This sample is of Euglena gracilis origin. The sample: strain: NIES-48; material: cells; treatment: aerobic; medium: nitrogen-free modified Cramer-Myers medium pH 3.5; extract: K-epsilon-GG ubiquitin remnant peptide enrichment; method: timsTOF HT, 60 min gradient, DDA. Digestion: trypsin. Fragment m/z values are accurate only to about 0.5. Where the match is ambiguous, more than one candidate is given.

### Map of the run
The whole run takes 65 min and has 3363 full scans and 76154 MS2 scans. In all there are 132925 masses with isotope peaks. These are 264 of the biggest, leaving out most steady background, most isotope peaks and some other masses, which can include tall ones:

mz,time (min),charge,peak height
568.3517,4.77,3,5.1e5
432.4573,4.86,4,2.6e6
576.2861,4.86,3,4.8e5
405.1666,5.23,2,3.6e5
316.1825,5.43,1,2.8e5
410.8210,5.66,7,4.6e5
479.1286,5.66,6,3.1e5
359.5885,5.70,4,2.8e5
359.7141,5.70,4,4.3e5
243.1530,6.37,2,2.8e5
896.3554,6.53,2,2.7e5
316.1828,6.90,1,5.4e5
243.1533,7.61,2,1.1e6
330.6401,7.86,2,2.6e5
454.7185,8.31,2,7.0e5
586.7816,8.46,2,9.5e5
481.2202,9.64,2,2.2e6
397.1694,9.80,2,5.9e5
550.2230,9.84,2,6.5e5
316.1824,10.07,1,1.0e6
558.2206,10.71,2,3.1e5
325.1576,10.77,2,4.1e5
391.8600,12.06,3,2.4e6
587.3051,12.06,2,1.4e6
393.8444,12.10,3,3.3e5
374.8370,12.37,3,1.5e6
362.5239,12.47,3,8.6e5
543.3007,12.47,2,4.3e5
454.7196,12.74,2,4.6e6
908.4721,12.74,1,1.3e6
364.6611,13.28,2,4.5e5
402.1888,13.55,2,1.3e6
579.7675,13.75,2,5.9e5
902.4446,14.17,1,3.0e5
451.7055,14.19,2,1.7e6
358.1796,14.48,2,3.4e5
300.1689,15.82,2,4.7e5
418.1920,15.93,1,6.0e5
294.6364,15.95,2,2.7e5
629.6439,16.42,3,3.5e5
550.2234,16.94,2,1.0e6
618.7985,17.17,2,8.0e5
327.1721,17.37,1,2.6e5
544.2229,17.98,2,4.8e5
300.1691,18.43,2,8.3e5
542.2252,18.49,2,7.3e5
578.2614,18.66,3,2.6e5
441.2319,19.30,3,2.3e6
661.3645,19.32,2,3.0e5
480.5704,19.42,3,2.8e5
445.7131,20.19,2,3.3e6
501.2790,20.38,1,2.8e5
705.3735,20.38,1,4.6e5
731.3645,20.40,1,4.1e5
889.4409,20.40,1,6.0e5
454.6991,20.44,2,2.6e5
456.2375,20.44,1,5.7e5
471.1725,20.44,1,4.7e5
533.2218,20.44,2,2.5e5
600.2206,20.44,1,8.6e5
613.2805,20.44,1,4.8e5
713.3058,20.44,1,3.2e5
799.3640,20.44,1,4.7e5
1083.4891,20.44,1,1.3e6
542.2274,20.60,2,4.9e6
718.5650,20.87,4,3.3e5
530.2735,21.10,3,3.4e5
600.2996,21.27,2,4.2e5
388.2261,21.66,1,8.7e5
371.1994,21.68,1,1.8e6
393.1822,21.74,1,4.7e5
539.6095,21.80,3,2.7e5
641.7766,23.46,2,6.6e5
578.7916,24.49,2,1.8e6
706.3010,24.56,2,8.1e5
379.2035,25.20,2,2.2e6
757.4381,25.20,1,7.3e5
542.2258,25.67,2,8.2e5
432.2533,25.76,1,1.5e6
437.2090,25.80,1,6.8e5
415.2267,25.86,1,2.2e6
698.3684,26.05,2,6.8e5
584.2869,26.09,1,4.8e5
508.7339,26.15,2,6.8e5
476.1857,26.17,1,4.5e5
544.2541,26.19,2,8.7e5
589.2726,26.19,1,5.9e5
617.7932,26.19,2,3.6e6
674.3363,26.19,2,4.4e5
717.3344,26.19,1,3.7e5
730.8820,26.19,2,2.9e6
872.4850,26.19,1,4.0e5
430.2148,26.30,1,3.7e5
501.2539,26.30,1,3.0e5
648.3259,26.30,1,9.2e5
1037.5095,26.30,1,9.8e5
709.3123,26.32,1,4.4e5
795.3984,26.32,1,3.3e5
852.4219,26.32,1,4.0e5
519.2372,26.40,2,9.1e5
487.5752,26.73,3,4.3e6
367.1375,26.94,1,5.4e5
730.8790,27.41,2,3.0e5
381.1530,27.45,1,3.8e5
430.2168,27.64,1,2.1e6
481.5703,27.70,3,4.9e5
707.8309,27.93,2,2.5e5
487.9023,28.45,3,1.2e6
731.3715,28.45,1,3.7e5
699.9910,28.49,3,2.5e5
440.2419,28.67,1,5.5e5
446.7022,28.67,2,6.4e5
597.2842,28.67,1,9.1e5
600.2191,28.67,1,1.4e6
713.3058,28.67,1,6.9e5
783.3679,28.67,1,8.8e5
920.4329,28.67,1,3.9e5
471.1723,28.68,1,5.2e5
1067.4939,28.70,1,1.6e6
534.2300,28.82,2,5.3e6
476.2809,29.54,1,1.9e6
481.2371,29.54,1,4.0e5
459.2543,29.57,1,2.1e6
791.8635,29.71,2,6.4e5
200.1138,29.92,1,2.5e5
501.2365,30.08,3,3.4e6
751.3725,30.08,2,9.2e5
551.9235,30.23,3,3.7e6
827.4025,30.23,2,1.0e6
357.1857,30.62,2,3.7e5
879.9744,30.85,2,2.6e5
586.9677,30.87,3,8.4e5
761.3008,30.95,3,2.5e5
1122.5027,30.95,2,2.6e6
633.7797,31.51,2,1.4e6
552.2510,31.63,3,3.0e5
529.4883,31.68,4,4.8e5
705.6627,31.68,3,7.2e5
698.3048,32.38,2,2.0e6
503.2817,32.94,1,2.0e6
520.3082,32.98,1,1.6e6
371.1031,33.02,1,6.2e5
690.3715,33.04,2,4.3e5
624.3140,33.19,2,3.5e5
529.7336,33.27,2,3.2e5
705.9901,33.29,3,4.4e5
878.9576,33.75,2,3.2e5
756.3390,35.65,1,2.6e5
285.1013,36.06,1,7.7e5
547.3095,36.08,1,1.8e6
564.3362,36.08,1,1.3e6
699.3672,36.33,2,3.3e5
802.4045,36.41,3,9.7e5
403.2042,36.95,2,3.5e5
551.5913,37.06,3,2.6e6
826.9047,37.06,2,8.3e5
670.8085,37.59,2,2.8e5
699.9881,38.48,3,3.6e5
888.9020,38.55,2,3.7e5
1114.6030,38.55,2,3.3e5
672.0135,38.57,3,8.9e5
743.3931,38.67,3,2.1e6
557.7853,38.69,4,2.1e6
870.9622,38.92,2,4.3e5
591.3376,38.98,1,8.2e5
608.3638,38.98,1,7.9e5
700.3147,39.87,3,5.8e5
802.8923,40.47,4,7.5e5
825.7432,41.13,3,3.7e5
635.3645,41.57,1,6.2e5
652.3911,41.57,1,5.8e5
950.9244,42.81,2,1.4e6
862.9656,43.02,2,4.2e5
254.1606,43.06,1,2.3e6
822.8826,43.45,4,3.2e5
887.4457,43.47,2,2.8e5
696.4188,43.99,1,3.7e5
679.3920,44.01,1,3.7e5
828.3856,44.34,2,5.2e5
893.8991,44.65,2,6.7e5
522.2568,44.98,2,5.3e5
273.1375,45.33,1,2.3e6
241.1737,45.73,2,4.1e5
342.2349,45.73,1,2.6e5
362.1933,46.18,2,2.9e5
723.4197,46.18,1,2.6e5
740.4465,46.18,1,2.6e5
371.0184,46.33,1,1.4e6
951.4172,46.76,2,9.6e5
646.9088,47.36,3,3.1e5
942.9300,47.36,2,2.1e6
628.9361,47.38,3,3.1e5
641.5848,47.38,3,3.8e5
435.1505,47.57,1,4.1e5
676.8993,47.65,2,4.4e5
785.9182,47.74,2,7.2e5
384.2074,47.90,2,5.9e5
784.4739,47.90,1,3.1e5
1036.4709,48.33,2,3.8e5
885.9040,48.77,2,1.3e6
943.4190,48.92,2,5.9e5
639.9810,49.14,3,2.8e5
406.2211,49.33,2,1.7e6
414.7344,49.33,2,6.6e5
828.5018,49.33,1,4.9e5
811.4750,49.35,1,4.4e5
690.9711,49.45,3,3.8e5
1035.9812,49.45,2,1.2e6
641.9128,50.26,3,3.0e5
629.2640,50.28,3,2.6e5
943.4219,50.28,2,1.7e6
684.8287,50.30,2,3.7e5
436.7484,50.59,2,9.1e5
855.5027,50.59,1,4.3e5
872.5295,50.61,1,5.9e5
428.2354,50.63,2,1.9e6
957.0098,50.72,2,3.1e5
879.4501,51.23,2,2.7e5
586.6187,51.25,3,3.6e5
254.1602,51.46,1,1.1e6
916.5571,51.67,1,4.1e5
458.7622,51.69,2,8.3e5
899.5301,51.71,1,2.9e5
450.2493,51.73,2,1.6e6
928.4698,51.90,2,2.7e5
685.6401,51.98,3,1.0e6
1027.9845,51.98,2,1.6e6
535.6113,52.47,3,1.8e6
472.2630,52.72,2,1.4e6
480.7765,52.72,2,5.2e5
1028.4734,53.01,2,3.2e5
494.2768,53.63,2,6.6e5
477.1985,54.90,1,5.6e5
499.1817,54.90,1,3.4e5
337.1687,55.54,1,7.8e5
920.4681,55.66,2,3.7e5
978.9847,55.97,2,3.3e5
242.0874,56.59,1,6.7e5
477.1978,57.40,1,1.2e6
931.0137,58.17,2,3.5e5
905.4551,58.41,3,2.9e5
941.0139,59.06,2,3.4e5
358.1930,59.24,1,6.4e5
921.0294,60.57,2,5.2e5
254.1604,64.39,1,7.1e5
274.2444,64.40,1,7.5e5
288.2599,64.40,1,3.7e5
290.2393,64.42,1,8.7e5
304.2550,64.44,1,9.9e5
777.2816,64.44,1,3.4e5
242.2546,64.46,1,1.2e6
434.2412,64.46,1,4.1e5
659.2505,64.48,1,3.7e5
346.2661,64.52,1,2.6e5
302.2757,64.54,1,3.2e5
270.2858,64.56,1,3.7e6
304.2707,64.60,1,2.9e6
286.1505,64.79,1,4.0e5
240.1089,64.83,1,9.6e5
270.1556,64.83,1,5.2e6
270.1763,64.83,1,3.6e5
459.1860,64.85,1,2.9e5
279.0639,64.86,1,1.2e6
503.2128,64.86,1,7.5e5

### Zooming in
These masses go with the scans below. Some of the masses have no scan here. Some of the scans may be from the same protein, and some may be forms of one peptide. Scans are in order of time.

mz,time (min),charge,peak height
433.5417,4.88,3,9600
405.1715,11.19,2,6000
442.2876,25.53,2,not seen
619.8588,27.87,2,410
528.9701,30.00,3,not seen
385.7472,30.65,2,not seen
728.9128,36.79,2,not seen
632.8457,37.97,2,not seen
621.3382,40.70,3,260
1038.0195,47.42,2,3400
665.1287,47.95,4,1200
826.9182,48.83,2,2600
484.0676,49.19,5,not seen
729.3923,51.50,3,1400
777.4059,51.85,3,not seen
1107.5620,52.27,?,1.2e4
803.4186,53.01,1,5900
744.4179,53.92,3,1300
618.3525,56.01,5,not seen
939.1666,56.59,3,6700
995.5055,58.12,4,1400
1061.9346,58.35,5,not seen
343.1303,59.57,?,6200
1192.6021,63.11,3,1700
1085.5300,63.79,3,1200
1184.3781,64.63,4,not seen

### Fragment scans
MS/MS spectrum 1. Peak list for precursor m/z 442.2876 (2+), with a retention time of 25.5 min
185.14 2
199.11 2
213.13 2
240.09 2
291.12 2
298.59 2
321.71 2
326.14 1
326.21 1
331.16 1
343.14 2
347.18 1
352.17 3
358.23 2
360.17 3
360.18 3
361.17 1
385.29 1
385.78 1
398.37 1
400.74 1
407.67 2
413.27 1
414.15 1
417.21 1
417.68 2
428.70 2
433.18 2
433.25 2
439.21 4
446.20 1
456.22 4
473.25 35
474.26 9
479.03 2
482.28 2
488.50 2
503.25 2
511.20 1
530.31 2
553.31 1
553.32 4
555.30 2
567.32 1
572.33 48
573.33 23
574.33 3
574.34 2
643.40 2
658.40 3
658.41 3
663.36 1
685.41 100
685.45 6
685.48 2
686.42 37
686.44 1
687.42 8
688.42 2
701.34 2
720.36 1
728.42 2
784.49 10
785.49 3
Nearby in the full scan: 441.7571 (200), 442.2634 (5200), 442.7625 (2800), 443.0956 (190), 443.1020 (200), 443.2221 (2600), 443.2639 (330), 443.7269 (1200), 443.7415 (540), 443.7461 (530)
Call: VVIVLQGR
Probability: 0.98
Assigned peaks: 360.17: y3+; 473.25: y4+; 572.33: y5+; 685.41: y6+; 784.49: y7+; 199.11: b2+; 456.22: y4-NH3+; 555.30: y5-NH3+; 474.26: y4+ isotope; 573.33: y5+ isotope; 785.49: y7+ isotope

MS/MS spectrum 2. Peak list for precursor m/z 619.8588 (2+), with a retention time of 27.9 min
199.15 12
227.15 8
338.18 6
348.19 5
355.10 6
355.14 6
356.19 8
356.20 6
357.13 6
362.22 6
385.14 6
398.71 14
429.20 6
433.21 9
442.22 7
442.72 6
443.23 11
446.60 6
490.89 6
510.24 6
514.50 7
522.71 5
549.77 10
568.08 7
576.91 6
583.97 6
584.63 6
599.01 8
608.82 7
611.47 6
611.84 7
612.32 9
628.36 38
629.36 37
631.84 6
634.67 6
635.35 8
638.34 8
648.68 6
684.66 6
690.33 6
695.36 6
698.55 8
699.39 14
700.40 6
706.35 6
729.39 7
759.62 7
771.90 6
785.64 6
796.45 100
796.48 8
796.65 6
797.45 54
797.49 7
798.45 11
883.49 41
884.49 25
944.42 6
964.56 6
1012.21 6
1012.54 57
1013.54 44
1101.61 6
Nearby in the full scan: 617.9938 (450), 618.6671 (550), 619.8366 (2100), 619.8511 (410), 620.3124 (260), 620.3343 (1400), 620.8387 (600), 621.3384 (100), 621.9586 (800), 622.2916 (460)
Call: LIESPAPGIVSR
Probability: 0.90
Assigned peaks: 628.36: y6+; 699.39: y7+; 796.45: y8+; 398.71: y8++; 883.49: y9+; 442.22: y9++; 1012.54: y10+; 227.15: b2+; 356.19: b3+; 443.23: b4+; 433.21: y9-H2O++; 338.18: b3-H2O+; 690.33: b7-H2O+; 199.15: a2+; 700.40: y7+ isotope; 884.49: y9+ isotope; 1013.54: y10+ isotope

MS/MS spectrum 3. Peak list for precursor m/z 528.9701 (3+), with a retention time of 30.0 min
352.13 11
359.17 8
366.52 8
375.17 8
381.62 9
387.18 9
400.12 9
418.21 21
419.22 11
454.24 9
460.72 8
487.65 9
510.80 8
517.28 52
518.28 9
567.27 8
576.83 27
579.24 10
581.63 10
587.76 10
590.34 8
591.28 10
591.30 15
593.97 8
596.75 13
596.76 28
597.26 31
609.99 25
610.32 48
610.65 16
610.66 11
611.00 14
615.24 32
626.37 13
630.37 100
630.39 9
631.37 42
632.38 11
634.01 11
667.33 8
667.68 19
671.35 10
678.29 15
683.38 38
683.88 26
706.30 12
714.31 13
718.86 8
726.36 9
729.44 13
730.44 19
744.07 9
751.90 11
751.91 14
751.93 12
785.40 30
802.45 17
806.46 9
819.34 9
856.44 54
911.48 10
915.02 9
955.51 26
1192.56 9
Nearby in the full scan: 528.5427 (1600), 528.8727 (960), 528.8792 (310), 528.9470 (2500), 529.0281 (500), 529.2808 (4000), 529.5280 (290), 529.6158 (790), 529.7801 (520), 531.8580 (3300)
Call: KETLQANAVLVSVGR
Probability: 0.99
Assigned peaks: 418.21: y4+; 517.28: y5+; 630.37: y6+; 729.44: y7+; 359.17: b3+; 671.35: b6+; 785.40: b7+; 856.44: b8+; 955.51: b9+; 454.24: b4-H2O+; 518.28: y5+ isotope

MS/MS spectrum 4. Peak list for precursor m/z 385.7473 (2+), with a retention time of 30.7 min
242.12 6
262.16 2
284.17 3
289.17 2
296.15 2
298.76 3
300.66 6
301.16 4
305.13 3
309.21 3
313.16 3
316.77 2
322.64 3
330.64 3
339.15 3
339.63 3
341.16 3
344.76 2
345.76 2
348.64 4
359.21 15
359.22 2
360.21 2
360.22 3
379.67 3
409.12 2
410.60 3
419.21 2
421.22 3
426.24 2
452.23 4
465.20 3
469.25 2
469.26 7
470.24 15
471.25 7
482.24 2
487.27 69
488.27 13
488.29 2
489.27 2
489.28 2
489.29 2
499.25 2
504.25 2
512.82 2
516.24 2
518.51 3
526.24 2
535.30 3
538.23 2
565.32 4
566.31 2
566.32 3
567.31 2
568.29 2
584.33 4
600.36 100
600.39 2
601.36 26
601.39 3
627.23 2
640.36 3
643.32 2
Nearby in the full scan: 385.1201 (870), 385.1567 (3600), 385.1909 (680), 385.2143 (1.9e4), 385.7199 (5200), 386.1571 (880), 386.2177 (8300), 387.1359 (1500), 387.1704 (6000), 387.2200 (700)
Call: GLLQALR
Probability: 0.45
Also possible: VALQALR (0.30)
Assigned peaks (best match): 359.21: y3+; 487.27: y4+; 600.36: y5+; 284.17: b3+; 470.24: y4-NH3+; 488.27: y4+ isotope

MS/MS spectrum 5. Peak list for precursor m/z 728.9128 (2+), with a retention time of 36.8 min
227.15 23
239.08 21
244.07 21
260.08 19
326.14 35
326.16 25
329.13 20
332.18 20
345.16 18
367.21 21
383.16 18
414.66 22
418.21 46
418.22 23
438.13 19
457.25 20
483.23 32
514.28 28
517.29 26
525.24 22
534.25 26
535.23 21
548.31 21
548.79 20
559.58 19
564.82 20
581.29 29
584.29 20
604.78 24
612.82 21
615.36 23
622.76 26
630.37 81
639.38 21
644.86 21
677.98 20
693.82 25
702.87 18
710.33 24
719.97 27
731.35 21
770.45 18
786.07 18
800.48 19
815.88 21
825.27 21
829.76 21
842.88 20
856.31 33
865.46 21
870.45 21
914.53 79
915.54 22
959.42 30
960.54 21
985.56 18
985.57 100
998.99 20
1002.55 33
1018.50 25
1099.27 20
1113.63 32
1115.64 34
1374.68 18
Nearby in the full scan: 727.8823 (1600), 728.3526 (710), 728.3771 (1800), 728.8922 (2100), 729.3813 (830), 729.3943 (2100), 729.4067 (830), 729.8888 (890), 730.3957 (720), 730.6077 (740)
Relative to scan 3, this peptide measures about 128.08 Da lighter. Recurring here: that scan's y4+, y5+ and y6+.
Call: ETLQANAVLVSVGR
Probability: 0.99
Assigned peaks: 418.21: y4+; 517.29: y5+; 630.37: y6+; 800.48: y8+; 914.53: y9+; 985.57: y10+; 1113.63: y11+; 326.14: b3-H2O+; 525.24: b5-H2O+; 639.38: b6-H2O+; 710.33: b7-H2O+; 719.97: parent-H2O++; 915.54: y9+ isotope

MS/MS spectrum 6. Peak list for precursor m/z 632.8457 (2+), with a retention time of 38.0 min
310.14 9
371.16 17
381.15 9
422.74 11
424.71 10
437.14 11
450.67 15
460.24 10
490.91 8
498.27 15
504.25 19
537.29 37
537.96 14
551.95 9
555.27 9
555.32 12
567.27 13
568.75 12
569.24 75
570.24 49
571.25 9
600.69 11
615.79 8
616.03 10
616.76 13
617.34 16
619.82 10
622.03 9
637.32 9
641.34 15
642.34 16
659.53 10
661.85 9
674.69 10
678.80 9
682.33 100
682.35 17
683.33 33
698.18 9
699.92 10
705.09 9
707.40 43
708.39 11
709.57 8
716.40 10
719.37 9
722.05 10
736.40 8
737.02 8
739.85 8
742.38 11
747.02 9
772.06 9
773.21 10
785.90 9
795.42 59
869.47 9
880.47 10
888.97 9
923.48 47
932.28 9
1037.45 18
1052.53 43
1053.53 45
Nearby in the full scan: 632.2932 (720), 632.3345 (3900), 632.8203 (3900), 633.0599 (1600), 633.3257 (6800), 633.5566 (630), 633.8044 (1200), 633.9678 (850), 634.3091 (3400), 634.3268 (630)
Call: VLEQLLGSYSR
Probability: 0.98
Assigned peaks: 569.24: y5+; 682.33: y6+; 795.42: y7+; 923.48: y8+; 1052.53: y9+; 736.40: b7-NH3+

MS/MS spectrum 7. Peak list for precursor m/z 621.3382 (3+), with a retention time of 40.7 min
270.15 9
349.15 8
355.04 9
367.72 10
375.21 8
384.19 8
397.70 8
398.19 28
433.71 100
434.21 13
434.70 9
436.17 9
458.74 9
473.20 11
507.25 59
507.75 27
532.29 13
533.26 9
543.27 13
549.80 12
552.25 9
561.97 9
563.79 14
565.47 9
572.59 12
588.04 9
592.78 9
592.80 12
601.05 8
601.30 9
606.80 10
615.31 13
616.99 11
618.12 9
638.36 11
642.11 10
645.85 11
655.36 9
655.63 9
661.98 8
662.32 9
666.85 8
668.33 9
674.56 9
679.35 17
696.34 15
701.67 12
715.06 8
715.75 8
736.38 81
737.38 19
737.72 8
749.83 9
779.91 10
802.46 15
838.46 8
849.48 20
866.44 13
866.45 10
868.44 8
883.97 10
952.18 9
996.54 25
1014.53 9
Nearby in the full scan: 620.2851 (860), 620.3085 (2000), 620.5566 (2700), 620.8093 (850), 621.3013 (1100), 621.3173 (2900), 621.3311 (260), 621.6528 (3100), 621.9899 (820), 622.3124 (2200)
Call: HARLAM(+15.99)VAFLGFATAAAK
Probability: 0.99
Assigned peaks: 532.29: y6+; 679.35: y7+; 736.38: y8+; 849.48: y9+; 996.54: y10+; 696.34: b6+; 398.19: b7++; 866.44: b8+; 433.71: b8++; 507.25: b9++; 563.79: b10++; 662.32: y7-NH3+; 668.33: a6+; 838.46: a8+; 737.38: y8+ isotope

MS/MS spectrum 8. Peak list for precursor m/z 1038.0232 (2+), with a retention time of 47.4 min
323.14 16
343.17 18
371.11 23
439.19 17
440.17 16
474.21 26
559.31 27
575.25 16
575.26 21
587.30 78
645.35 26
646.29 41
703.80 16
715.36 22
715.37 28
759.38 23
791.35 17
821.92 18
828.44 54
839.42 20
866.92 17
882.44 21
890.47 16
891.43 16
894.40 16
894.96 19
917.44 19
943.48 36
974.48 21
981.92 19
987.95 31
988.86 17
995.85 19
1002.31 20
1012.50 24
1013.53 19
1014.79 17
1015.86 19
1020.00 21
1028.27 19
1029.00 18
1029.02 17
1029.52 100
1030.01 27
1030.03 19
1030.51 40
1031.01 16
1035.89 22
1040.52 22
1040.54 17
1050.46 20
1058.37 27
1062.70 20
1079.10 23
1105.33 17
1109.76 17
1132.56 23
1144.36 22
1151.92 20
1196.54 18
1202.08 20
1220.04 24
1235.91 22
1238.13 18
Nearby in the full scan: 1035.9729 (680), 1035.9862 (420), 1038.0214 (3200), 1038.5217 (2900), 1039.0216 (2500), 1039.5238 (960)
Call: LQTMLQLDGTTNIADDIGR
Probability: 0.99
Assigned peaks: 575.26: y5+; 646.29: y6+; 759.38: y7+; 974.48: y9+; 1132.56: y11+; 866.92: y16++; 917.44: y17++; 343.17: b3+; 474.21: b4+; 587.30: b5+; 715.37: b6+; 828.44: b7+; 943.48: b8+; 559.31: a5+; 1029.00: parent-H2O++

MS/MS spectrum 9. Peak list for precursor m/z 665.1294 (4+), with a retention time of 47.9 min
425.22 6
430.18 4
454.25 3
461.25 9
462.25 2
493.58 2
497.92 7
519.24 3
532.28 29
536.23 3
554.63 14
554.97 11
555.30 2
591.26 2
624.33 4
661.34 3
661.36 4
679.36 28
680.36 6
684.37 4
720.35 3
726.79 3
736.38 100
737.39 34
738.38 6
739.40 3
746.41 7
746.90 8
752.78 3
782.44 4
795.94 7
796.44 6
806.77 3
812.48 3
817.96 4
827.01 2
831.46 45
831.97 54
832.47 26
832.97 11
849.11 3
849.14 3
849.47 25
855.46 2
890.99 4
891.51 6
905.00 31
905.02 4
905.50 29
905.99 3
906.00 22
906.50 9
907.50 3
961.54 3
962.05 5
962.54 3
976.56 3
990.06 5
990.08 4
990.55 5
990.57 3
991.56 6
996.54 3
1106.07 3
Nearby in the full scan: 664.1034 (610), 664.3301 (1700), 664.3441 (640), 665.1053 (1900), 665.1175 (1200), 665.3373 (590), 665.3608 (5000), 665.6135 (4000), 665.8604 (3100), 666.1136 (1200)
Against scan 7, this peptide measures about 795.50 Da heavier. The peaks in common include that scan's y6+, y7+, y8+, y9+ and y10+. Moved by the same mass, divided by the ion's charge: that scan's b7++ to 795.94 (b14++ here), b9++ to 905.00 (b16++ here), b10++ to 961.54 (b17++ here).
Call: LKEAEIKHARLAMVAFLGFATAAAK
Probability: 0.99
Assigned peaks: 461.25: y5+; 532.28: y6+; 679.36: y7+; 736.38: y8+; 849.47: y9+; 996.54: y10+; 684.37: b6+; 812.48: b7+; 746.90: b13++; 795.94: b14++; 831.97: b15++; 554.63: b15+++; 905.00: b16++; 961.54: b17++; 990.06: b18++; 661.36: y7-H2O+; 462.25: y5+ isotope; 680.36: y7+ isotope; 737.39: y8+ isotope

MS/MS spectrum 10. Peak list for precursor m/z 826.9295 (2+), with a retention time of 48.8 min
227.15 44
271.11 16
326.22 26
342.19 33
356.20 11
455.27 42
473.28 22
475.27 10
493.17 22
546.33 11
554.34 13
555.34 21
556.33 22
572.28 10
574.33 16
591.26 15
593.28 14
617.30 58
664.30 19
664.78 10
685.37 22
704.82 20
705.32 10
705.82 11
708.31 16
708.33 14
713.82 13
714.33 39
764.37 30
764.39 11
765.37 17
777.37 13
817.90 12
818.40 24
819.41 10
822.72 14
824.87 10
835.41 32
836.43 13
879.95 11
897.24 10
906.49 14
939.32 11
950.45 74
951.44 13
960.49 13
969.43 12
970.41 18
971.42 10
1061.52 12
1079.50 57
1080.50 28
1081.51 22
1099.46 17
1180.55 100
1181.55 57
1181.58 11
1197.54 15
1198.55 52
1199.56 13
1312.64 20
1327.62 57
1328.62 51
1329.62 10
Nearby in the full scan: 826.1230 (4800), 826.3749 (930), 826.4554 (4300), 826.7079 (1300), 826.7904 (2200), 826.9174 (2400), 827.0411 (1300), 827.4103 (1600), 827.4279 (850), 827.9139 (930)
Call: LIVFTEDAFNQLDK
Probability: 0.99
Assigned peaks: 617.30: y5+; 764.37: y6+; 835.41: y7+; 950.45: y8+; 1079.50: y9+; 1180.55: y10+; 1327.62: y11+; 664.30: y11++; 714.33: y12++; 227.15: b2+; 326.22: b3+; 473.28: b4+; 574.33: b5+; 455.27: b4-H2O+; 556.33: b5-H2O+; 685.37: b6-H2O+; 546.33: a5+; 817.90: parent-H2O++; 836.43: y7+ isotope; 951.44: y8+ isotope; 1080.50: y9+ isotope; 1181.55: y10+ isotope; 1328.62: y11+ isotope

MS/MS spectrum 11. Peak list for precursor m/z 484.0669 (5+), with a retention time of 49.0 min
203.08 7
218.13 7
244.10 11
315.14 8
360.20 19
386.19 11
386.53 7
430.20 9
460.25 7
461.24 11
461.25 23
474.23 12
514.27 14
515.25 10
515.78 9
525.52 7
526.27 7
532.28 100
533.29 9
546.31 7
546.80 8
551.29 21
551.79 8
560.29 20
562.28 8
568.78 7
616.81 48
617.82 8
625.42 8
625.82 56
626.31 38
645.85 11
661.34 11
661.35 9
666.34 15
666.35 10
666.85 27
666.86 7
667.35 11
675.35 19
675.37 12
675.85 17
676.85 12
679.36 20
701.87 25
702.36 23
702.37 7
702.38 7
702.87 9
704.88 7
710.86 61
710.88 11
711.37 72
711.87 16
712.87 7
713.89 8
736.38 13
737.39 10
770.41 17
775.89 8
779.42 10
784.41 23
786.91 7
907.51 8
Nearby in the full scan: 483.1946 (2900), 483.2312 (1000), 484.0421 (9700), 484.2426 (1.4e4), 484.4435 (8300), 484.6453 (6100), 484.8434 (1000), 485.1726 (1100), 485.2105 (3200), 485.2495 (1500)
Compared with scan 9, the neutral mass is about 241.19 Da lighter. Recurring here: scan 9's y5+, y6+, y7+ and y8+. Shifted by that mass, divided by the ion's charge: that scan's b13++ to 625.82 (b11++ here), b14++ to 675.35 (b12++ here), b15++ to 711.37 (b13++ here), b16++ to 784.41 (b14++ here).
Call: EAEIKHARLAMVAFLGFATAAAK
Probability: 0.99
Assigned peaks: 218.13: y2+; 360.20: y4+; 461.25: y5+; 532.28: y6+; 679.36: y7+; 736.38: y8+; 779.42: b7+; 560.29: b10++; 625.82: b11++; 675.35: b12++; 711.37: b13++; 784.41: b14++; 514.27: y6-H2O+; 661.34: y7-H2O+; 616.81: b11-H2O++; 666.34: b12-H2O++; 701.87: b13-H2O++; 907.51: a8+; 533.29: y6+ isotope

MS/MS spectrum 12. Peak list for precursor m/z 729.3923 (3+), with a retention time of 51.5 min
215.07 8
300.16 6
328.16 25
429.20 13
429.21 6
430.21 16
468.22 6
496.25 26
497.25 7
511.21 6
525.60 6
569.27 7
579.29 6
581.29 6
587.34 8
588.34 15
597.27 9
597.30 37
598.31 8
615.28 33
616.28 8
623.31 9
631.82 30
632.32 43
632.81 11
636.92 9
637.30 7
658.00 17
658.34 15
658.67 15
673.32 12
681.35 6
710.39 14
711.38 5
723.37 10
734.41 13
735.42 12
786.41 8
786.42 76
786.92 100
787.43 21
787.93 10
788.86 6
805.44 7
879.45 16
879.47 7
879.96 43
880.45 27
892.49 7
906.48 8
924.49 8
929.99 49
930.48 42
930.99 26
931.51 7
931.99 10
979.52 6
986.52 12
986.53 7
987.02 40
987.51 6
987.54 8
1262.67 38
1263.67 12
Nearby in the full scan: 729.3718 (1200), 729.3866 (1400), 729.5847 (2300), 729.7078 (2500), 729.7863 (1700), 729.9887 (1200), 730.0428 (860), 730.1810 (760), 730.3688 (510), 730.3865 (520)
Call: DVLTGEPLVPWSSAFGLK(+114.04)R
Probability: 0.99
Assigned peaks: 587.34: y4+; 734.41: y5+; 805.44: y6+; 892.49: y7+; 979.52: y8+; 1262.67: y10+; 632.32: y10++; 681.35: y11++; 786.92: y13++; 879.96: y15++; 929.99: y16++; 987.02: y17++; 658.00: y17+++; 215.07: b2+; 328.16: b3+; 429.20: b4+; 615.28: b6+; 924.49: b9+; 511.21: b10++; 569.27: y4-H2O+; 468.22: b5-H2O+; 597.30: b6-H2O+; 906.48: b9-H2O+; 300.16: a3+; 623.31: y10-NH3++ or y10-H2O++; 723.37: parent-H2O+++; 598.31: b6-H2O+ isotope; 616.28: b6+ isotope; 1263.67: y10+ isotope

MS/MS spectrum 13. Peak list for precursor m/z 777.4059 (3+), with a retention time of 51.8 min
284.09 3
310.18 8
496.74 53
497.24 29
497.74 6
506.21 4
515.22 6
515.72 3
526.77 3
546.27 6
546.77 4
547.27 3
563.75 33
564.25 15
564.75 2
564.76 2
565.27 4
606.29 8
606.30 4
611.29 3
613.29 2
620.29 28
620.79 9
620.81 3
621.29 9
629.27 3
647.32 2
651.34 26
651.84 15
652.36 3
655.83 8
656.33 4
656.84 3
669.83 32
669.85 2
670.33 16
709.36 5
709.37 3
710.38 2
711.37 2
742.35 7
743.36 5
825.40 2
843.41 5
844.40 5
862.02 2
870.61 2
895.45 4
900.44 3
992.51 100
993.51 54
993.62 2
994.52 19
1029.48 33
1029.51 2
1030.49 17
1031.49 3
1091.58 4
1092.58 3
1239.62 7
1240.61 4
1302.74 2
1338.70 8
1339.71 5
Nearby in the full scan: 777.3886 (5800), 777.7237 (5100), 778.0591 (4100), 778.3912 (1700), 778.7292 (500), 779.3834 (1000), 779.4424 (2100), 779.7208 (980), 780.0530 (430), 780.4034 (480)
Call: EERDVLTGEPLVPWSSAFGLK
Probability: 0.99
Assigned peaks: 709.36: y7+; 895.45: y8+; 992.51: y9+; 496.74: y9++; 1091.58: y10+; 546.27: y10++; 651.34: y12++; 629.27: b5+; 742.35: b6+; 843.41: b7+; 900.44: b8+; 1029.48: b9+; 515.22: b9++; 563.75: b10++; 1239.62: b11+; 620.29: b11++; 1338.70: b12+; 669.83: b12++; 825.40: b7-H2O+; 993.51: y9+ isotope; 1240.61: b11+ isotope; 1339.71: b12+ isotope

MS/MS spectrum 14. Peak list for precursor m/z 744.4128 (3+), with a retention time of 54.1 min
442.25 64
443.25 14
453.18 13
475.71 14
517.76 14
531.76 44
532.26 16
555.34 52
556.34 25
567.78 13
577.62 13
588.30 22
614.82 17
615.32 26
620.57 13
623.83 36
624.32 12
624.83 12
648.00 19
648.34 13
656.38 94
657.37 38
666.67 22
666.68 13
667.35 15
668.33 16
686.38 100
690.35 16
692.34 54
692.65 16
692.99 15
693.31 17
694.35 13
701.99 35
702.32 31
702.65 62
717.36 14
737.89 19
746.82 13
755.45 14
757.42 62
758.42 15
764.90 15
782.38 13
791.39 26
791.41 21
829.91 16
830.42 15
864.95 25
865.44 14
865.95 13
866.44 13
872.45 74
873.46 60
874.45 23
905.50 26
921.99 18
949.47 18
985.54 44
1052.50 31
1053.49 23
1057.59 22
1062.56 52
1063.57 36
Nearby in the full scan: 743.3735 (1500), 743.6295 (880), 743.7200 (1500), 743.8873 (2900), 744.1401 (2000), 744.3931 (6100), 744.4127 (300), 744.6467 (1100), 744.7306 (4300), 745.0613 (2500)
Call: SVHEPLQTGLIAIDAMIPIGR
Probability: 0.99
Assigned peaks: 442.25: y4+; 555.34: y5+; 686.38: y6+; 757.42: y7+; 872.45: y8+; 985.54: y9+; 453.18: b4+; 791.39: b7+; 949.47: b9+; 1062.56: b10+; 531.76: b10++; 588.30: b11++; 623.83: b12++; 737.89: b14++; 668.33: y6-H2O+; 443.25: y4+ isotope; 556.34: y5+ isotope; 758.42: y7+ isotope; 1063.57: b10+ isotope

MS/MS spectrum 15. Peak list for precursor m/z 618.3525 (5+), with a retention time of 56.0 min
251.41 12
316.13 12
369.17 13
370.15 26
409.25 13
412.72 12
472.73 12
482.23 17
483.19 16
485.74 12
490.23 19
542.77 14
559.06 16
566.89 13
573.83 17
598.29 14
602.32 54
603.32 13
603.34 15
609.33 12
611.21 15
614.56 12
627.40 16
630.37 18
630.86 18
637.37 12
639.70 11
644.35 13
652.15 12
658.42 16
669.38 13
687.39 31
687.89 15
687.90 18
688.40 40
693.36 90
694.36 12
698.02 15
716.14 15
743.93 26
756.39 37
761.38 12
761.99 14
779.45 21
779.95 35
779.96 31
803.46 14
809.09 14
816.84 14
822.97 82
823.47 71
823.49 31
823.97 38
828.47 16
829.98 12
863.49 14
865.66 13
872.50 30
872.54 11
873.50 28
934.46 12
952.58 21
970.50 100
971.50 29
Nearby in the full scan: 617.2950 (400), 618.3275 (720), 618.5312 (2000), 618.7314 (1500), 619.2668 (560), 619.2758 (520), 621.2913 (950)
Call: AFRNLPGVDINFVSALNLLRLAPGGHIGR
Probability: 0.99
Assigned peaks: 482.23: y4+; 693.36: y7+; 573.83: y11++; 687.39: y13++; 743.93: y14++; 779.95: y15++; 822.97: y16++; 872.50: y17++; 602.32: b5+; 756.39: b7+; 970.50: b9+; 485.74: b9++; 603.32: b5+ isotope; 694.36: y7+ isotope

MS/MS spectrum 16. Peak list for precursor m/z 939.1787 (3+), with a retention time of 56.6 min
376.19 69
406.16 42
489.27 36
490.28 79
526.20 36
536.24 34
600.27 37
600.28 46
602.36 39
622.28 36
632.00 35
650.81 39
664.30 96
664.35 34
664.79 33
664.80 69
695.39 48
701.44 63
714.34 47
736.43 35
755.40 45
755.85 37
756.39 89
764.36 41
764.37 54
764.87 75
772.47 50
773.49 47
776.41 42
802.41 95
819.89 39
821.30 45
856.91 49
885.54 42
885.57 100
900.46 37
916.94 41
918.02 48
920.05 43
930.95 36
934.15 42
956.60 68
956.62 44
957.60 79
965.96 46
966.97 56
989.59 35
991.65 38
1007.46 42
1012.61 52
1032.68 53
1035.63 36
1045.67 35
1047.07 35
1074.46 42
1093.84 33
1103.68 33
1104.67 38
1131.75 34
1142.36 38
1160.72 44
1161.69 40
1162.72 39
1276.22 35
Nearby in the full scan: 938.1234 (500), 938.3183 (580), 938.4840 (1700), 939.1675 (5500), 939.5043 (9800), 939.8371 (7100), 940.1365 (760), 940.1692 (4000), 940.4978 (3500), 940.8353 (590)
Call: VVGFHYVGPNAGEVTQGFALAVILGATK
Probability: 0.99
Assigned peaks: 376.19: y4+; 489.27: y5+; 602.36: y6+; 701.44: y7+; 772.47: y8+; 885.57: y9+; 956.60: y10+; 1103.68: y11+; 1160.72: y12+; 695.39: y14++; 1007.46: y21++; 802.41: b7+; 664.30: b13++; 714.34: b14++; 764.87: b15++; 856.91: b17++; 965.96: b19++; 930.95: y19++ or b18++; 1161.69: y12+ isotope

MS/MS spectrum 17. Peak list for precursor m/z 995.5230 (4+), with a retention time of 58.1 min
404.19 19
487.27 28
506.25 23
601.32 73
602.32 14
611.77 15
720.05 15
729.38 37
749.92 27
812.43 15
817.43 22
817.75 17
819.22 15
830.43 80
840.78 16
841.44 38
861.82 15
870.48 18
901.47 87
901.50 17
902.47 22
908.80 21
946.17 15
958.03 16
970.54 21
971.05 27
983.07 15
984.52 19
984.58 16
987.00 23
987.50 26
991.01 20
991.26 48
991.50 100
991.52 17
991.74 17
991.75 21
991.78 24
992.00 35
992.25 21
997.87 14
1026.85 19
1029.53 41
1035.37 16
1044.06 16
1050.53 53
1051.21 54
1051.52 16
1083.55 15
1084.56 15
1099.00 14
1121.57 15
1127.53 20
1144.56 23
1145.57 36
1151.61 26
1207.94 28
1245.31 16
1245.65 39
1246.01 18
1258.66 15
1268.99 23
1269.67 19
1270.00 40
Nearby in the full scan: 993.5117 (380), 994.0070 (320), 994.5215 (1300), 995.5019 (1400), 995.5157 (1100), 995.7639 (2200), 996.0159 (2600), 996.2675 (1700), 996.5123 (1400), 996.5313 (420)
Call: QVAGKLKLELAQFAELEAFSQFASDLDQATQNQLAR
Probability: 0.90
Assigned peaks: 487.27: y4+; 601.32: y5+; 729.38: y6+; 830.43: y7+; 901.47: y8+; 1029.53: y9+; 1144.56: y10+; 870.48: b16++; 970.54: b18++; 1044.06: b19++; 1050.53: b29+++; 812.43: y7-H2O+; 1127.53: y10-NH3+; 1151.61: b11+ or b21++; 991.26: parent-H2O++++; 602.32: y5+ isotope

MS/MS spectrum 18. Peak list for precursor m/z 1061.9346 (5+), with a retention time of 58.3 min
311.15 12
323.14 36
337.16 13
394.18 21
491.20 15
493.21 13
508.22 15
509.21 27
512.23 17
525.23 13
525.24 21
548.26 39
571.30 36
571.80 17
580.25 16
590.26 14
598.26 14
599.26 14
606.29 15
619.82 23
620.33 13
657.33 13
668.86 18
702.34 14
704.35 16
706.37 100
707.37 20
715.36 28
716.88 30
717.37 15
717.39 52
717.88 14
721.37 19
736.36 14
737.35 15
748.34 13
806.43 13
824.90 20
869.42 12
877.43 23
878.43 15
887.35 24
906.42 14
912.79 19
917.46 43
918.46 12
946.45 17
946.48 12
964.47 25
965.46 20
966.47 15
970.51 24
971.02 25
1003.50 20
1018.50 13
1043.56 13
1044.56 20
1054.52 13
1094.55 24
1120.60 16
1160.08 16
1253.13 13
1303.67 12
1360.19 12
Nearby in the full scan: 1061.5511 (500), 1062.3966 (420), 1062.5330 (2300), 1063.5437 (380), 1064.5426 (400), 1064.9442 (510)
Call: unknown

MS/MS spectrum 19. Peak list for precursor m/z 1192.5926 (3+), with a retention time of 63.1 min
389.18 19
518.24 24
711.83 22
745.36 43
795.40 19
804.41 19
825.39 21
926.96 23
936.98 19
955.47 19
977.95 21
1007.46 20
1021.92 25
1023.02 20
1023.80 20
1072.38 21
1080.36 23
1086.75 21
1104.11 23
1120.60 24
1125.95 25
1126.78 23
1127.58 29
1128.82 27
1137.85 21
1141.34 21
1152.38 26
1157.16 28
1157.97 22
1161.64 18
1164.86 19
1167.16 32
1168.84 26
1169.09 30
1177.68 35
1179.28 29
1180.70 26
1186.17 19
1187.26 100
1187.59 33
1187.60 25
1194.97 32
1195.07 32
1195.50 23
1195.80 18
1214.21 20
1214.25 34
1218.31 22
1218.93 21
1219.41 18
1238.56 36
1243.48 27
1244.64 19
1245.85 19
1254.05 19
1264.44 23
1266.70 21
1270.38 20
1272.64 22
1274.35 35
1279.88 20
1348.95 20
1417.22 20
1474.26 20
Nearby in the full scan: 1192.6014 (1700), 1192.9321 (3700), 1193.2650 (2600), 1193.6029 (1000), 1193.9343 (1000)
Call: QPQASPLSVADQVATIYTGINGYLDDINLEDVR
Probability: 0.60
Assigned peaks: 389.18: y3+; 518.24: y4+; 745.36: y6+; 1177.68: y21++; 804.41: b16++; 926.96: b18-H2O++; 1179.28: b23-H2O++; 955.47: y8-H2O+ or b19-H2O++

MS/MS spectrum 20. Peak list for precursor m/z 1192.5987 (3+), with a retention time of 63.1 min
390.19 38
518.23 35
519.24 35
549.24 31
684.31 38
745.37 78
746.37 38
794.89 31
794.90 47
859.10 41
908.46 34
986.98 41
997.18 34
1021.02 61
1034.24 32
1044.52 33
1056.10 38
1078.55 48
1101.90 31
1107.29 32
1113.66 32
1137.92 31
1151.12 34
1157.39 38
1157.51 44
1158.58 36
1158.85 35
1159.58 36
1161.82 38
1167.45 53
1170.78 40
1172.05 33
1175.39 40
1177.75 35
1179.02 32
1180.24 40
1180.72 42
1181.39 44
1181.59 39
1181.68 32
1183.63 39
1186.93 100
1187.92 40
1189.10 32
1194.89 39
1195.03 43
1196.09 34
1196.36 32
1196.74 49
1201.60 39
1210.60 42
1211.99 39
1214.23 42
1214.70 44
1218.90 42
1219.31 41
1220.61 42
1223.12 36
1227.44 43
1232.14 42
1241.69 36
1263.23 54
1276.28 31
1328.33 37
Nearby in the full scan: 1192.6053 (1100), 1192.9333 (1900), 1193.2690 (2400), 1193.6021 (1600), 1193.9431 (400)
Call: QPQASPLSVADQVATIYTGINGYLDDINLEDVR
Probability: 0.60
Assigned peaks: 518.23: y4+; 745.37: y6+; 1201.60: y10+; 1177.75: y21++; 1241.69: y22++; 908.46: b9+; 1021.02: b20++; 1186.93: parent-H2O+++; 746.37: y6+ isotope

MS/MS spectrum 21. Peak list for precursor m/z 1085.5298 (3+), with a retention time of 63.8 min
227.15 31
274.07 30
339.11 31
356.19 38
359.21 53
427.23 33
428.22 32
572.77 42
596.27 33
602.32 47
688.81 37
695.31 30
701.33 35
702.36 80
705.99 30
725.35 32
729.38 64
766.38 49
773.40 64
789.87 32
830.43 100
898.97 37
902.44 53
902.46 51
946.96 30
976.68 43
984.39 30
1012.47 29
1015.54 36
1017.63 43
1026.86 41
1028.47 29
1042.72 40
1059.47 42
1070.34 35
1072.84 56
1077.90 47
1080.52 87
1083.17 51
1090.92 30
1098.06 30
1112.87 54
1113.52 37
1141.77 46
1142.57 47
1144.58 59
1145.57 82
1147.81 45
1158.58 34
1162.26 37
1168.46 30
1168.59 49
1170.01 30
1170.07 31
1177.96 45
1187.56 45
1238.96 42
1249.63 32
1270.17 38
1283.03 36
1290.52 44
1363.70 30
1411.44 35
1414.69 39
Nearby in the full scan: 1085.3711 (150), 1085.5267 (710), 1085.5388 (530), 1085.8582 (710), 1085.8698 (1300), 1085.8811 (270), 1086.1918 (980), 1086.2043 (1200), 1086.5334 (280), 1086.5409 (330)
Call: LELAQFAELEAFSQFASDLDQATQNQLAR
Probability: 0.90
Assigned peaks: 359.21: y3+; 729.38: y6+; 830.43: y7+; 946.96: y17++; 1414.69: y25++; 356.19: b3+; 427.23: b4+; 702.36: b6+; 773.40: b7+; 902.44: b8+; 1015.54: b9+; 789.87: b14++; 1113.52: b20++; 1012.47: y9-NH3+; 1144.58: y10+ or b10+

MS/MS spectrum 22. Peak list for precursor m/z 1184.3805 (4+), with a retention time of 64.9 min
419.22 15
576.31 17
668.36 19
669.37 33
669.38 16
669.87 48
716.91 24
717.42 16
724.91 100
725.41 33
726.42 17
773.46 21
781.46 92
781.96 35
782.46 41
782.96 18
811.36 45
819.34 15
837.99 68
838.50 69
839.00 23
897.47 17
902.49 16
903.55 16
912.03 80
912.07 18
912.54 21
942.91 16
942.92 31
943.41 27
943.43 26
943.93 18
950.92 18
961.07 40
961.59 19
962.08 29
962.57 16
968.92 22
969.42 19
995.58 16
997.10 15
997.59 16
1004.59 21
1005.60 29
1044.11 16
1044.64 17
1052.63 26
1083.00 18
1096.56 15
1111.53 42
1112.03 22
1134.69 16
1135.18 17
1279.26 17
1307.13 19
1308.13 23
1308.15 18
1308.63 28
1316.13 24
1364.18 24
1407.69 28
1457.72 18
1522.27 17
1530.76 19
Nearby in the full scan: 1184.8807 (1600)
Call: not identified

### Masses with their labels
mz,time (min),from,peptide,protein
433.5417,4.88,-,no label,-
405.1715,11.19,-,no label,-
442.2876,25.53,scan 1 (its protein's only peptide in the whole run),VVIVLQGR,60S large subunit ribosomal protein eL27 (A0A7L5NY17) (rests on one peptide)
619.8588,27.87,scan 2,LIESPAPGIVSR,atpA
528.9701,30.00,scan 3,KETLQANAVLVSVGR,lpd
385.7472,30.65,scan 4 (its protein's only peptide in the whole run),GLLQALR (only a guess),"DHOD, if the peptide is right (rests on one peptide)"
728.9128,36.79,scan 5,ETLQANAVLVSVGR,lpd
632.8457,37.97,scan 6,VLEQLLGSYSR,"Ubiquinol-cytochrome-c reductase complex core protein I, mitochondrial (P43264)"
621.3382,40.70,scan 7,HARLAM(+15.99)VAFLGFATAAAK,Chloroplast light-harvesting protein CP29 Lhcb4 (A4QPH7)
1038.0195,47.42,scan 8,LQTMLQLDGTTNIADDIGR,"Ubiquinol-cytochrome-c reductase complex core protein I, mitochondrial (P43264)"
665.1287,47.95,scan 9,LKEAEIKHARLAMVAFLGFATAAAK,Chloroplast light-harvesting protein CP29 Lhcb4 (A4QPH7)
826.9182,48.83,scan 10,LIVFTEDAFNQLDK,Large ribosomal subunit protein uL4 (A0A7L5NSZ8)
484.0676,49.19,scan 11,EAEIKHARLAMVAFLGFATAAAK,Chloroplast light-harvesting protein CP29 Lhcb4 (A4QPH7)
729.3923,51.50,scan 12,DVLTGEPLVPWSSAFGLK(+114.04)R,Chloroplast light-harvesting protein CP29 Lhcb4 (A4QPH7)
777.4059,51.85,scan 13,EERDVLTGEPLVPWSSAFGLK,Chloroplast light-harvesting protein CP29 Lhcb4 (A4QPH7)
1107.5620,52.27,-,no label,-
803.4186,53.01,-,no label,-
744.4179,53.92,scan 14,SVHEPLQTGLIAIDAMIPIGR,atpA
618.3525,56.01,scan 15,AFRNLPGVDINFVSALNLLRLAPGGHIGR,Large ribosomal subunit protein uL4 (A0A7L5NSZ8)
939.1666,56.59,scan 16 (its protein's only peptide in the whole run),VVGFHYVGPNAGEVTQGFALAVILGATK,ntr2 (rests on one peptide)
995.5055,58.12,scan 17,QVAGKLKLELAQFAELEAFSQFASDLDQATQNQLAR,atpA
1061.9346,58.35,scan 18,no label,-
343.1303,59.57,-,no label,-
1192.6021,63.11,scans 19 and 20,QPQASPLSVADQVATIYTGINGYLDDINLEDVR (uncertain),"atpA, if the peptide is right"
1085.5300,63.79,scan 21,LELAQFAELEAFSQFASDLDQATQNQLAR,atpA
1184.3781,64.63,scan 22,no label,-

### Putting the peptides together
- Scans 2, 14, 17 and 21: 4 peptides of ATP synthase subunit alpha, chloroplastic (atpA, P30392, Euglena gracilis). These scans cover residues 129-140, 142-162 and 378-413 of its 506 residues. Scans 19 and 20 may belong here too.
- Scans 3 and 5: 2 peptides of Dihydrolipoyl dehydrogenase (lpd, Q6KCL9, Euglena gracilis). These scans cover residues 266-280 of its 474 residues.
- Scans 6 and 8: 2 peptides of Ubiquinol-cytochrome-c reductase complex core protein I, mitochondrial (P43264, Euglena gracilis). These scans cover residues 282-292 and 393-411 of its 494 residues.
- Scans 7, 9, 11, 12 and 13: 5 peptides of Chloroplast light-harvesting protein CP29 Lhcb4 (A4QPH7, Euglena gracilis). These scans cover residues 97-118 and 221-245 of its 263 residues.
- Scans 10 and 15: 2 peptides of Large ribosomal subunit protein uL4 (A0A7L5NSZ8, Euglena gracilis). These scans cover residues 214-256 of its 375 residues.